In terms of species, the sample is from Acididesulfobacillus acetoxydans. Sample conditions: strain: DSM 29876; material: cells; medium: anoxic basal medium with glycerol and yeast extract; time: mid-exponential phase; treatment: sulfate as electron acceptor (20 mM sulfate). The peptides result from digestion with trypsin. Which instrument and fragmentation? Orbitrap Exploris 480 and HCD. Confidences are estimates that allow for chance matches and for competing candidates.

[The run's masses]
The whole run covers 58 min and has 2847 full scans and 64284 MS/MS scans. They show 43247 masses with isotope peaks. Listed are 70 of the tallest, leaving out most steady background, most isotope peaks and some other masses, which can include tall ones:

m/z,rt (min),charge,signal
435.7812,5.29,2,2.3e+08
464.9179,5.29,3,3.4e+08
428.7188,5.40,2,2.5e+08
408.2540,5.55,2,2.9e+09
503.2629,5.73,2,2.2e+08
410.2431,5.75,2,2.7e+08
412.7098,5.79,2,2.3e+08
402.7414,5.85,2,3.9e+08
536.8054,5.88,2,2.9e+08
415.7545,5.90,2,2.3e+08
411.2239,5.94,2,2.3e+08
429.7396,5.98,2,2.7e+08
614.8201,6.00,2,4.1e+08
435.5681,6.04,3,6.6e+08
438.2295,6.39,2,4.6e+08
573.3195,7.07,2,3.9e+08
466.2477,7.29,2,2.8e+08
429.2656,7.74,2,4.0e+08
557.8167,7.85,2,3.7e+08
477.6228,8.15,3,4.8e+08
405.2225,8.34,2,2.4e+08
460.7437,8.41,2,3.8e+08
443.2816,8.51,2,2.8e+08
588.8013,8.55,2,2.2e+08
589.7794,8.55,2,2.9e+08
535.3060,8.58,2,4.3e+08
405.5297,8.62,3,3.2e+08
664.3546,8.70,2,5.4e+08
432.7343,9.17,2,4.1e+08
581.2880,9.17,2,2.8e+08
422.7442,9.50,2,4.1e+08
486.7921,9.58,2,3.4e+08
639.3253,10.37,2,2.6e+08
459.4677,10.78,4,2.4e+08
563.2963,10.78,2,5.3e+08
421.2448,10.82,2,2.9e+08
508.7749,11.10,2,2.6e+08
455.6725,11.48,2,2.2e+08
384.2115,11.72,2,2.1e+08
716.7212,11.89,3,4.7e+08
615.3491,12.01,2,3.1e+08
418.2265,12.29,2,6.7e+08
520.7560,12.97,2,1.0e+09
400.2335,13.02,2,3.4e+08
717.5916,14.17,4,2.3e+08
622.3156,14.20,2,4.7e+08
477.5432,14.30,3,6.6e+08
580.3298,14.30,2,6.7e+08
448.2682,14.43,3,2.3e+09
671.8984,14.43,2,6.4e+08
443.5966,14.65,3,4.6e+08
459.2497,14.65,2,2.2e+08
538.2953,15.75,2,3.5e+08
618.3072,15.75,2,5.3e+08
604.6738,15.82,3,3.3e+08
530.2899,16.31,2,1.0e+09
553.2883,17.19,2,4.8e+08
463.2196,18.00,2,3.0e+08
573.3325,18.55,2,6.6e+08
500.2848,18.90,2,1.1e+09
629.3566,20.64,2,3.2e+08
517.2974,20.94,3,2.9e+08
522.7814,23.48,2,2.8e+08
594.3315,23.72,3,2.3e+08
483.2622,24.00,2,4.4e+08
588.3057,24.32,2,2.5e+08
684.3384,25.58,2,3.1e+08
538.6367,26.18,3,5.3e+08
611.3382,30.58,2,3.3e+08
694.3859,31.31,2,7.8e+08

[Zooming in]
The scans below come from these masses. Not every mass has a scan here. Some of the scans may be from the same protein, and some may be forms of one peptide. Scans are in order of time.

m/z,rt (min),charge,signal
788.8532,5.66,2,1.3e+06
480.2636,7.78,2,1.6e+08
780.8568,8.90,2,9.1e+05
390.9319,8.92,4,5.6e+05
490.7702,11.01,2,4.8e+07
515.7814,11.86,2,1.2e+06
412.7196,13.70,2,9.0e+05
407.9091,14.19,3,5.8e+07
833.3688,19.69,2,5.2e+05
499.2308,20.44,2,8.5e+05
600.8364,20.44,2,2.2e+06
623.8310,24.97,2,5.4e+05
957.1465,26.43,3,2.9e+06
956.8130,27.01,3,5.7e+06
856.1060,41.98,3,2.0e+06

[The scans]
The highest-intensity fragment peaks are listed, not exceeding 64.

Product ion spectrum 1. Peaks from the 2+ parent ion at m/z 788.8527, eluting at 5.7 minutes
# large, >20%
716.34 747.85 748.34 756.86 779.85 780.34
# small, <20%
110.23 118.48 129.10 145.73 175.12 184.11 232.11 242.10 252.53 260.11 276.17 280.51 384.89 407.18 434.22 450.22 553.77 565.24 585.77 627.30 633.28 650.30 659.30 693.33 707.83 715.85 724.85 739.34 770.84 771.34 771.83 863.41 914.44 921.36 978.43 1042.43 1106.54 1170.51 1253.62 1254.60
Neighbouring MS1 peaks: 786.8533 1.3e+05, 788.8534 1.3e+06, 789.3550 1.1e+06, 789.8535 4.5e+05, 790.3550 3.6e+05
Explained peaks: y1 = 175.12, a2 = 232.11, b2-H2O = 242.10, b2 = 260.11, b3 = 407.18, y3 = 450.22, y9-CH4SO 2+ = 553.77, y4 = 565.24, y9 2+ = 585.77, y10-CH4SO 2+ = 627.30, b5-NH3 = 633.28, b5 = 650.30, y10 2+ = 659.30, y5 = 693.33, precursor-CH4SO 2+ = 756.86, precursor-H2O 2+ = 779.85, precursor-NH3 2+ = 780.34, y7-CH4SO = 863.41, y8-CH4SO = 978.43, y8 = 1042.43, y9-CH4SO = 1106.54, y9 = 1170.51
Candidate: QMFKDM[Oxidation]SKDM[Oxidation]QR, 99%
From: Ferritin-related protein (DEACI_2402, A0A8S0WP70)

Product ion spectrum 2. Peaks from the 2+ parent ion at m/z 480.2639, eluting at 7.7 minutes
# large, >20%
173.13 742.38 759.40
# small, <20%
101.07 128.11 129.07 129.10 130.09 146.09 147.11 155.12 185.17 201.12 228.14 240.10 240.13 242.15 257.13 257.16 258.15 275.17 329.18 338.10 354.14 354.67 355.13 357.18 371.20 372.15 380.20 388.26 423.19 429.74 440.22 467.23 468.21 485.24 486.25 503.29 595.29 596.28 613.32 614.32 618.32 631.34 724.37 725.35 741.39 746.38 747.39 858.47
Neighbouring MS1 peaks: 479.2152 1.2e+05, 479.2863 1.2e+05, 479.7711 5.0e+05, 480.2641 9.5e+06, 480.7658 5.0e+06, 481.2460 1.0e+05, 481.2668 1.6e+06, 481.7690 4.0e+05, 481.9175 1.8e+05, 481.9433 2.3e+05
Explained peaks: Imm-Q = 101.07, y1-H2O = 129.10, y1-NH3 = 130.09, y1 = 147.11, a2 = 173.13, b2 = 201.12, VQ internal = 228.14, LQ internal = 242.15, QQ internal = 257.13, y2-H2O = 257.16, y2-NH3 = 258.15, y2 = 275.17, b3 = 329.18, QDL internal = 357.18, y6-H2O 2+ = 371.20, QQD internal = 372.15, y6 2+ = 380.20, y3 = 388.26, y7 2+ = 429.74, b4-NH3 = 440.22, QQDL internal = 485.24, y4 = 503.29, y5-NH3 = 614.32, y5 = 631.34, y6-H2O = 741.39, y6-NH3 = 742.38, y6 = 759.40, y7 = 858.47
Candidate: TVQQDLQK, 99%
From: Ferritin-related protein (DEACI_2402, A0A8S0WP70)

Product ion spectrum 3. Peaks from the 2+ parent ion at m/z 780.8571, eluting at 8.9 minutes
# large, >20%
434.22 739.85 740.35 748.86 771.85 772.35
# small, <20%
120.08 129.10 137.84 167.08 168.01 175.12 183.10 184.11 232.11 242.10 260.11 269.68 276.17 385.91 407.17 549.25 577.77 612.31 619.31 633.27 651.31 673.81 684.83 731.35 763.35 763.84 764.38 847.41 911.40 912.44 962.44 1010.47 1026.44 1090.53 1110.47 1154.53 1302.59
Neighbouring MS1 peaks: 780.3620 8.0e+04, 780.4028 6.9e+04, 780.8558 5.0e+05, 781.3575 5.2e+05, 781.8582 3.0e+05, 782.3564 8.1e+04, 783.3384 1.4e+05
Against scan 1, the neutral mass is about 15.99 Da lighter. Recurring here: that scan's b2, b3 and y1. Shifted by that mass, divided by the ion's charge: that scan's y3 to 434.22, y4 to 549.25, y8 to 1026.44, y9 to 1154.53, y9 2+ to 577.77.
Explained peaks: Imm-F = 120.08, y1 = 175.12, a2 = 232.11, b2-H2O = 242.10, b2 = 260.11, FK internal = 276.17, b3 = 407.17, y3 = 434.22, y4 = 549.25, y9 2+ = 577.77, y10-CH4SO 2+ = 619.31, b5-NH3 = 633.27, y10 2+ = 651.31, precursor-CH4SO 2+ = 748.86, y6 = 764.38, precursor-H2O 2+ = 771.85, precursor-NH3 2+ = 772.35, y7-CH4SO = 847.41, y7 = 911.40, y8-CH4SO = 962.44, y8 = 1026.44, y9-CH4SO = 1090.53, b9-NH3 = 1110.47, y9 = 1154.53
Candidate: QMFKDM[Oxidation]SKDMQR, 99%
From: Ferritin-related protein (DEACI_2402, A0A8S0WP70)

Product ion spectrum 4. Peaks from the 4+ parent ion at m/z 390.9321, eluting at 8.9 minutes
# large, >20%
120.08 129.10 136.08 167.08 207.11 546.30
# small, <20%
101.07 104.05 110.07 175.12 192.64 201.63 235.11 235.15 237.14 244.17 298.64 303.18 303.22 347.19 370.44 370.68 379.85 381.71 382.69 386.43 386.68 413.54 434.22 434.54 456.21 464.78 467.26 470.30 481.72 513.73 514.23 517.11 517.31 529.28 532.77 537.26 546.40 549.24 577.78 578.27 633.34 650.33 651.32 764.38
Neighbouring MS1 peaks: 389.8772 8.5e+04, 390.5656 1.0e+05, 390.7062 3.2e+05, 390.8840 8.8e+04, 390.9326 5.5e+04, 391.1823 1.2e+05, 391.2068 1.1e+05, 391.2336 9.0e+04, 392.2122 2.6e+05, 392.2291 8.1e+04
Same neutral mass as scan 3, in a different charge state and at about the same time. Recurring here: scan 3's y1, y3, y4, y6, y9 2+ and y10 2+.
Explained peaks: a1 = 101.07, Imm-M = 104.05, Imm-F = 120.08, y1 = 175.12, y2 = 303.18, y6 2+ = 382.69, precursor-H2O 4+ = 386.43, precursor-NH3 4+ = 386.68, y3 = 434.22, y10 3+ = 434.54, y7 2+ = 456.21, y8-CH4SO 2+ = 481.72, y8 2+ = 513.73, y8 2+ 13C = 514.23, y4 = 549.24, y9 2+ = 577.78, y10 2+ = 651.32, y6 = 764.38
Candidate: QMFKDM[Oxidation]SKDMQR, 99%
From: Ferritin-related protein (DEACI_2402, A0A8S0WP70)

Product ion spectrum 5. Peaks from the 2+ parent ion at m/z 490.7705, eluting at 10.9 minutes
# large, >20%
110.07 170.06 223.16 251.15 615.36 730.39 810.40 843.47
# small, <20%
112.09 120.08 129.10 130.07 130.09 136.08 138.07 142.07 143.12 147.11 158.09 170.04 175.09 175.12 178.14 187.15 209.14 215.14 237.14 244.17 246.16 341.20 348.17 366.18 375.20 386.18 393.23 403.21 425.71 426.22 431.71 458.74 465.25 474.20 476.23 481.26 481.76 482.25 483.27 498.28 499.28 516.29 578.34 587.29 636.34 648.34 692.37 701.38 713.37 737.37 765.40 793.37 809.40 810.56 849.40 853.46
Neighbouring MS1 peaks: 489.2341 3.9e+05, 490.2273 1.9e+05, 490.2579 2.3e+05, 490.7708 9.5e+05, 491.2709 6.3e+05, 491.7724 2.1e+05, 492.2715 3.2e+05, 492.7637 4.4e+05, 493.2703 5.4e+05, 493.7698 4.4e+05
Explained peaks: Imm-H = 110.07, Imm-R-NH3 = 112.09, y1-NH3 = 158.09, y1 = 175.12, a2 = 223.16, b2 = 251.15, b3-H2O = 348.17, b3 = 366.18, y3-NH3 = 386.18, y3 = 403.21, b4 = 465.25, precursor-H2O 2+ = 481.76, precursor-NH3 2+ = 482.25, y4-H2O = 498.28, y4 = 516.29, b5 = 578.34, y5 = 615.36, b6 = 692.37, y6-NH3 = 713.37, y6 = 730.39, y7 = 843.47
Candidate: HIDVLNNR, 99%
From: Ferritin-related protein (DEACI_2402, A0A8S0WP70)

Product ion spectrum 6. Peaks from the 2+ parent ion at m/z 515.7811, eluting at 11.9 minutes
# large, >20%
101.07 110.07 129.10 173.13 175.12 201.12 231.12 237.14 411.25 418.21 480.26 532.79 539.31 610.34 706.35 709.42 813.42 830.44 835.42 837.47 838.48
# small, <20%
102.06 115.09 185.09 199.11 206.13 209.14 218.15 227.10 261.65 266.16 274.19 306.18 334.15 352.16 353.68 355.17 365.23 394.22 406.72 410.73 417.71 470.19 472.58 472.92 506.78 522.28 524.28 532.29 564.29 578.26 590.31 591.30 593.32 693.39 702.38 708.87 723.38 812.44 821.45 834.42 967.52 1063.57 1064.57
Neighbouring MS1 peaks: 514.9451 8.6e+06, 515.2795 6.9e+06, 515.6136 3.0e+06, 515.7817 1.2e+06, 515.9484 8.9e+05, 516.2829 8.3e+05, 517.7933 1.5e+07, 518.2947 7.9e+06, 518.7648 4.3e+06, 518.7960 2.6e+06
Explained peaks: Imm-Q = 101.07, a2 = 173.13, b2 = 201.12, y2 = 218.15, y7-H2O 2+ = 406.72, precursor-H2O 2+ = 506.78, y6 = 702.38, y7-H2O = 812.44, b7 = 813.42, y7 = 830.44
Candidate: TVQQDLQKA, 30%; alternatively none of these, 70%
From: Ferritin-related protein (DEACI_2402, A0A8S0WP70), if the peptide is right

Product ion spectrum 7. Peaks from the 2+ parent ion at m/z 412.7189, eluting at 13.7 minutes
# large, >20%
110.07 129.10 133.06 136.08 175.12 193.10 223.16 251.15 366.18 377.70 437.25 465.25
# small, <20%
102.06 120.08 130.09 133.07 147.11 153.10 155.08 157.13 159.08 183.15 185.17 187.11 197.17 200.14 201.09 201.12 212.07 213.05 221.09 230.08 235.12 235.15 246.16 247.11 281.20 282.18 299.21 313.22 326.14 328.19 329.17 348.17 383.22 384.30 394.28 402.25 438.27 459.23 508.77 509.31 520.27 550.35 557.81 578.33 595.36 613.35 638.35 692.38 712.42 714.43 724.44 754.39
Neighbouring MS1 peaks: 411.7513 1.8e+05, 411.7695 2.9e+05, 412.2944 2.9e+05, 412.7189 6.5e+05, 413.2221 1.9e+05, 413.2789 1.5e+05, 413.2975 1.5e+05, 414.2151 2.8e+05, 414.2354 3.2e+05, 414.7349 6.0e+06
Compared with scan 5, this peptide measures about 156.10 Da lighter. Recurring here: scan 5's b2, b3, b4, b5 and b6. Moved by the same mass: scan 5's y3 to 247.11 (y2 here).
Explained peaks: Imm-H = 110.07, y1 = 133.06, a2 = 223.16, y2-NH3 = 230.08, y2 = 247.11, b2 = 251.15, IDV internal = 328.19, b3-H2O = 348.17, b3 = 366.18, a4 = 437.25, b4 = 465.25, b5 = 578.33, b6 = 692.38
Candidate: HIDVLNN, 95%
From: Ferritin-related protein (DEACI_2402, A0A8S0WP70)

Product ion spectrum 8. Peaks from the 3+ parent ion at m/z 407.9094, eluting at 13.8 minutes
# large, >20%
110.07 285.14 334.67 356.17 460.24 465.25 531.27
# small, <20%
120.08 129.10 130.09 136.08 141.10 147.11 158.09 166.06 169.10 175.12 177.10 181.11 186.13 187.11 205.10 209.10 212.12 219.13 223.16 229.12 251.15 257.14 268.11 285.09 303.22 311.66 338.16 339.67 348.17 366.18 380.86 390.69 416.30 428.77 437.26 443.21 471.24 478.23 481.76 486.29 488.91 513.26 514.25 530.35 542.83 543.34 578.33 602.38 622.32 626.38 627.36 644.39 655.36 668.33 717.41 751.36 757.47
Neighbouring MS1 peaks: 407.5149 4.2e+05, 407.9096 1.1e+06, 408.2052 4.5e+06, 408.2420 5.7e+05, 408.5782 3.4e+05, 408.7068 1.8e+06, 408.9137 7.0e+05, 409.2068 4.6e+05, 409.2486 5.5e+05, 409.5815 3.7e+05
Compared with scan 5, this peptide measures about 241.18 Da heavier. The peaks in common include that scan's b2, b3, b4 and b5. Shifted by that mass: scan 5's y1 to 416.30 (y3 here), y3 to 644.39 (y5 here), y4 to 757.47 (y6 here).
Explained peaks: Imm-H = 110.07, y1-H2O = 129.10, y1-NH3 = 130.09, y1 = 147.11, a2 = 223.16, b2 = 251.15, b3-H2O = 348.17, b3 = 366.18, y3 = 416.30, y7 2+ = 428.77, a4 = 437.26, b4 = 465.25, b8 2+ = 481.76, y8 2+ = 486.29, y9 2+ = 542.83, b5 = 578.33, y5-NH3 = 627.36, y5 = 644.39, y6 = 757.47
Candidate: HIDVLNNRLK, 99%
From: Ferritin-related protein (DEACI_2402, A0A8S0WP70)

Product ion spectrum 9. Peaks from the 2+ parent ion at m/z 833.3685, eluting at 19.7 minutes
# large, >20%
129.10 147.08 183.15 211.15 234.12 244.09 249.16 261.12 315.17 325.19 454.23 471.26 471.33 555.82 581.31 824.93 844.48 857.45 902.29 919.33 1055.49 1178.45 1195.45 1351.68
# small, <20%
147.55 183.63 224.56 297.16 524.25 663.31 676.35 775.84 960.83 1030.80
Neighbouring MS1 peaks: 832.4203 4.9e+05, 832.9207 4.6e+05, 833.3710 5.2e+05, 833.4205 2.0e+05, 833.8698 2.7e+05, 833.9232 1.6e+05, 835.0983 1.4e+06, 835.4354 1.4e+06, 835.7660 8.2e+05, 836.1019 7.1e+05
Explained peaks: y1 = 147.08, y2-NH3 = 244.09, a2 = 249.16, y2 = 261.12, PLN internal = 325.19, y4-NH3 = 454.23, y4 = 471.26, b10-NH3 = 1178.45, b10 = 1195.45
Candidate: YISDNNDMNQPLNQ, 60%; alternatively none of these, 40%
From: Ferritin-related protein (DEACI_2402, A0A8S0WP70), if the peptide is right

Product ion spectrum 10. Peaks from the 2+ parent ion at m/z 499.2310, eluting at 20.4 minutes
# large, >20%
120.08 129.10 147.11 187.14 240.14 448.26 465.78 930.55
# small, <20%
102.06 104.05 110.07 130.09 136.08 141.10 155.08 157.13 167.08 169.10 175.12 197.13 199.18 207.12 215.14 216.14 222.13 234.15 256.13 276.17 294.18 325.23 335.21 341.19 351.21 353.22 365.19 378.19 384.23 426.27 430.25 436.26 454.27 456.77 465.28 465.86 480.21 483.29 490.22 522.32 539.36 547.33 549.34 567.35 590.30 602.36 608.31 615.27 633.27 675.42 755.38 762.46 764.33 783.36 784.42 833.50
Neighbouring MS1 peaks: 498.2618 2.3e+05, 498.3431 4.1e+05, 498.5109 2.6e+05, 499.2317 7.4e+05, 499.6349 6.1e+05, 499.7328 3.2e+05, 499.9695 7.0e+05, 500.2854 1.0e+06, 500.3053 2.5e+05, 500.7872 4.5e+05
Explained peaks: Imm-M = 104.05, Imm-F = 120.08, y1-H2O = 129.10, y1-NH3 = 130.09, y1 = 147.11, y2-H2O = 216.14, y2 = 234.15, y3 = 365.19, y6 2+ = 378.19, y4 = 480.21, precursor-H2O 2+ = 490.22, y5-H2O = 590.30, y5 = 608.31, b5-H2O = 615.27, b5 = 633.27, y6 = 755.38
Candidate: [Gln->pyro-Glu]-QMFKDMSK, 99%
From: Ferritin-related protein (DEACI_2402, A0A8S0WP70)

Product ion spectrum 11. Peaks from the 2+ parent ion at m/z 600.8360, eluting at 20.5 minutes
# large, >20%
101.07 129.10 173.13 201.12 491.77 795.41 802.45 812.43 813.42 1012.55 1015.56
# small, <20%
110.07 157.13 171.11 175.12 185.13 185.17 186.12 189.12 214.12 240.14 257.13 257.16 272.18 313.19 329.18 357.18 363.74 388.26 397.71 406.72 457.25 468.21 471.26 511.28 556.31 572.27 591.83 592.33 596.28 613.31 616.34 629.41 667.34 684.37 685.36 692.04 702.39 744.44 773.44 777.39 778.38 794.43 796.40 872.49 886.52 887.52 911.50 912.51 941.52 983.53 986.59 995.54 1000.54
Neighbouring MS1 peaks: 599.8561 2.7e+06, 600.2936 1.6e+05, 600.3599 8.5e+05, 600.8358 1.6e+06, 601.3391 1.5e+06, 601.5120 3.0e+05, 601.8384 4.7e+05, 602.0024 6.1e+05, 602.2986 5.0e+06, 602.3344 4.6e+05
Against scan 2, the neutral mass is about 241.14 Da heavier. Recurring here: that scan's b2 and b3. Shifted by that mass: scan 2's y1 to 388.26 (y4 here), y3 to 629.41 (y6 here), y4 to 744.44 (y7 here), y5 to 872.49 (y8 here), y6 to 1000.54 (y9 here).
Explained peaks: Imm-Q = 101.07, y2-H2O = 171.11, a2 = 173.13, y2 = 189.12, b2 = 201.12, QQ internal = 257.13, QK internal = 257.16, b3 = 329.18, QDL internal = 357.18, y4 = 388.26, b4 = 457.25, b8 2+ = 471.26, y9-H2O 2+ = 491.77, b10 2+ = 556.31, b5 = 572.27, precursor-H2O 2+ = 591.83, precursor-NH3 2+ = 592.33, y6 = 629.41, b6-H2O = 667.34, b6 = 685.36, y7 = 744.44, b7-H2O = 795.41, b7-NH3 = 796.40, b7 = 813.42, y8 = 872.49, b8 = 941.52, y9-NH3 = 983.53, b9-NH3 = 995.54, y9 = 1000.54, b9 = 1012.55
Candidate: TVQQDLQKAVA, 99%
From: Ferritin-related protein (DEACI_2402, A0A8S0WP70)

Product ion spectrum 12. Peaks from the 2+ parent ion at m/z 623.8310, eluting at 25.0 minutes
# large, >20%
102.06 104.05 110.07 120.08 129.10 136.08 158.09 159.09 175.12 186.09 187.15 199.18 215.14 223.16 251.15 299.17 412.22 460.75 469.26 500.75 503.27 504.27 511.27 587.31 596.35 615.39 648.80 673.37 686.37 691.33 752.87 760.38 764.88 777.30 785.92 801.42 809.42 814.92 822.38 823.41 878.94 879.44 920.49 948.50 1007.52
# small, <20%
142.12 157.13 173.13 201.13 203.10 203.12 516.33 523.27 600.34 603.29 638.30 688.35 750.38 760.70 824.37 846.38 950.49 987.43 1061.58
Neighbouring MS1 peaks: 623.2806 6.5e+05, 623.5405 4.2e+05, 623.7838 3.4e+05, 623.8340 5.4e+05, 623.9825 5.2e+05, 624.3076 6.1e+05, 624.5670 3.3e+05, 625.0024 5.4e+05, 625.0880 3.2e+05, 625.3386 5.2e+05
Explained peaks: Imm-E = 102.06, Imm-F = 120.08, a2 = 158.09, y1 = 175.12, b2 = 186.09, b3 = 299.17, y5 = 503.27, y7 = 673.37, y8 = 801.42, y9 = 948.50, y10 = 1061.58
Candidate: NAIFQGIAAGER, 99%
From: Cytidine deaminase (DEACI_1279, A0A8S0WAI2)

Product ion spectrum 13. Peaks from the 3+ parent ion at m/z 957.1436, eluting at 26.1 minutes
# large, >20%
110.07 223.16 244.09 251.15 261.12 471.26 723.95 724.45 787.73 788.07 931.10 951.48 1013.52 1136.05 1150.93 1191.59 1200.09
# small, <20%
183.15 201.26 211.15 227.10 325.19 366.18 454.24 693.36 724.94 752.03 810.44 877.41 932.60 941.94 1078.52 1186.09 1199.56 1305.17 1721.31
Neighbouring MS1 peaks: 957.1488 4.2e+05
Explained peaks: Imm-H = 110.07, PL-CO internal = 183.15, PL internal = 211.15, a2 = 223.16, y2-NH3 = 244.09, b2 = 251.15, y2 = 261.12, PLN internal = 325.19, b3 = 366.18, y4-NH3 = 454.24, y4 = 471.26, b6 = 693.36, b17 2+ = 1013.52, b19 2+ = 1136.05, b20 2+ = 1200.09
Candidate: HIDVLN[Deamidated]NRLKYISDNNDMNQPLNQ, 45%; alternatively HIDVLNNRLKYISDN[Deamidated]NDMNQPLNQ, 10%; alternatively HIDVLNNRLKYISDNN[Deamidated]DMNQPLNQ, 10%; alternatively HIDVLNN[Deamidated]RLKYISDNNDMNQPLNQ, 10%; alternatively none of these, 25%
Localization is not certain.
From: Ferritin-related protein (DEACI_2402, A0A8S0WP70), if the peptide is right

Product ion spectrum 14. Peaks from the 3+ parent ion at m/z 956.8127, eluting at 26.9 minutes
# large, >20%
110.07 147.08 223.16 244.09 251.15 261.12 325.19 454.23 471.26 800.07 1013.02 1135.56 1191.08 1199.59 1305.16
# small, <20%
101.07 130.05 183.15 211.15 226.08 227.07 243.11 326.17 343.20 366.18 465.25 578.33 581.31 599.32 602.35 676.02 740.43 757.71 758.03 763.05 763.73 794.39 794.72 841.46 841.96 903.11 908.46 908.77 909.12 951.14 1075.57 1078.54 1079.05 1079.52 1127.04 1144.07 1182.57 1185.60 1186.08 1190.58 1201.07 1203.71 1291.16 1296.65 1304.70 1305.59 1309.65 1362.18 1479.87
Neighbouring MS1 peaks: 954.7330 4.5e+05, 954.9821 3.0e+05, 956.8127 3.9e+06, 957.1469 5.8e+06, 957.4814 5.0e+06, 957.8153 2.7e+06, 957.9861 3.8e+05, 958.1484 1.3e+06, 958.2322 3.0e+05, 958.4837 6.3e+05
Compared with scan 8, this peptide measures about 1646.71 Da heavier. Shared peaks include scan 8's b2, b3, b4 and b5. Moved by the same mass, divided by the ion's charge: that scan's y8 2+ to 1309.65 (y22 2+ here).
Explained peaks: Imm-Q = 101.07, Imm-H = 110.07, y1-NH3 = 130.05, y1 = 147.08, PL-CO internal = 183.15, PL internal = 211.15, a2 = 223.16, y2-H2O = 243.11, y2-NH3 = 244.09, b2 = 251.15, y2 = 261.12, PLN internal = 325.19, b3 = 366.18, y4-NH3 = 454.23, b4 = 465.25, y4 = 471.26, b5 = 578.33, y5 = 599.32, b10 2+ = 602.35, b12 2+ = 740.43, b14 2+ = 841.46, precursor-NH3 3+ = 951.14, b17 2+ = 1013.02, b18 2+ = 1078.54, b18 2+ 13C = 1079.05, b19-NH3 2+ = 1127.04, b19 2+ = 1135.56, b20-H2O 2+ = 1190.58, b20-NH3 2+ = 1191.08, b20 2+ = 1199.59, b10 = 1203.71, y22 2+ = 1309.65, b12 = 1479.87
Candidate: HIDVLNNRLKYISDNNDMNQPLNQ, 99%
From: Ferritin-related protein (DEACI_2402, A0A8S0WP70)

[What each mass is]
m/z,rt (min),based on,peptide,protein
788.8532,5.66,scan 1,QMFKDM[Oxidation]SKDM[Oxidation]QR,Ferritin-related protein (A0A8S0WP70)
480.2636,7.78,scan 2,TVQQDLQK,Ferritin-related protein (A0A8S0WP70)
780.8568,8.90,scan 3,QMFKDM[Oxidation]SKDMQR,Ferritin-related protein (A0A8S0WP70)
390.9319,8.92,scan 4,QMFKDM[Oxidation]SKDMQR,Ferritin-related protein (A0A8S0WP70)
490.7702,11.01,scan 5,HIDVLNNR,Ferritin-related protein (A0A8S0WP70)
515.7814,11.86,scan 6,TVQQDLQKA (only a guess),"Ferritin-related protein (A0A8S0WP70), if the peptide is right"
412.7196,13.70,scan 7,HIDVLNN,Ferritin-related protein (A0A8S0WP70)
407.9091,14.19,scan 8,HIDVLNNRLK,Ferritin-related protein (A0A8S0WP70)
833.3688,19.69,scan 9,YISDNNDMNQPLNQ (uncertain),"Ferritin-related protein (A0A8S0WP70), if the peptide is right"
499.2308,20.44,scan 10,[Gln->pyro-Glu]-QMFKDMSK,Ferritin-related protein (A0A8S0WP70)
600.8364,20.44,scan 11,TVQQDLQKAVA,Ferritin-related protein (A0A8S0WP70)
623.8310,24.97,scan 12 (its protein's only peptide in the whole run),NAIFQGIAAGER,Cytidine deaminase (A0A8S0WAI2) (rests on one peptide)
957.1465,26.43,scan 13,HIDVLN[Deamidated]NRLKYISDNNDMNQPLNQ (only a guess),"Ferritin-related protein (A0A8S0WP70), if the peptide is right"
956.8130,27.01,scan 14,HIDVLNNRLKYISDNNDMNQPLNQ,Ferritin-related protein (A0A8S0WP70)
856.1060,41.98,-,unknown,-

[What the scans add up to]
- Scans 1, 2, 3, 4, 5, 7, 8, 10, 11 and 14: 8 peptides of Ferritin-related protein (DEACI_2402, A0A8S0WP70). These scans cover residues 2-12 and 35-70 of its 70 residues. Scans 6, 9 and 13 may belong here too.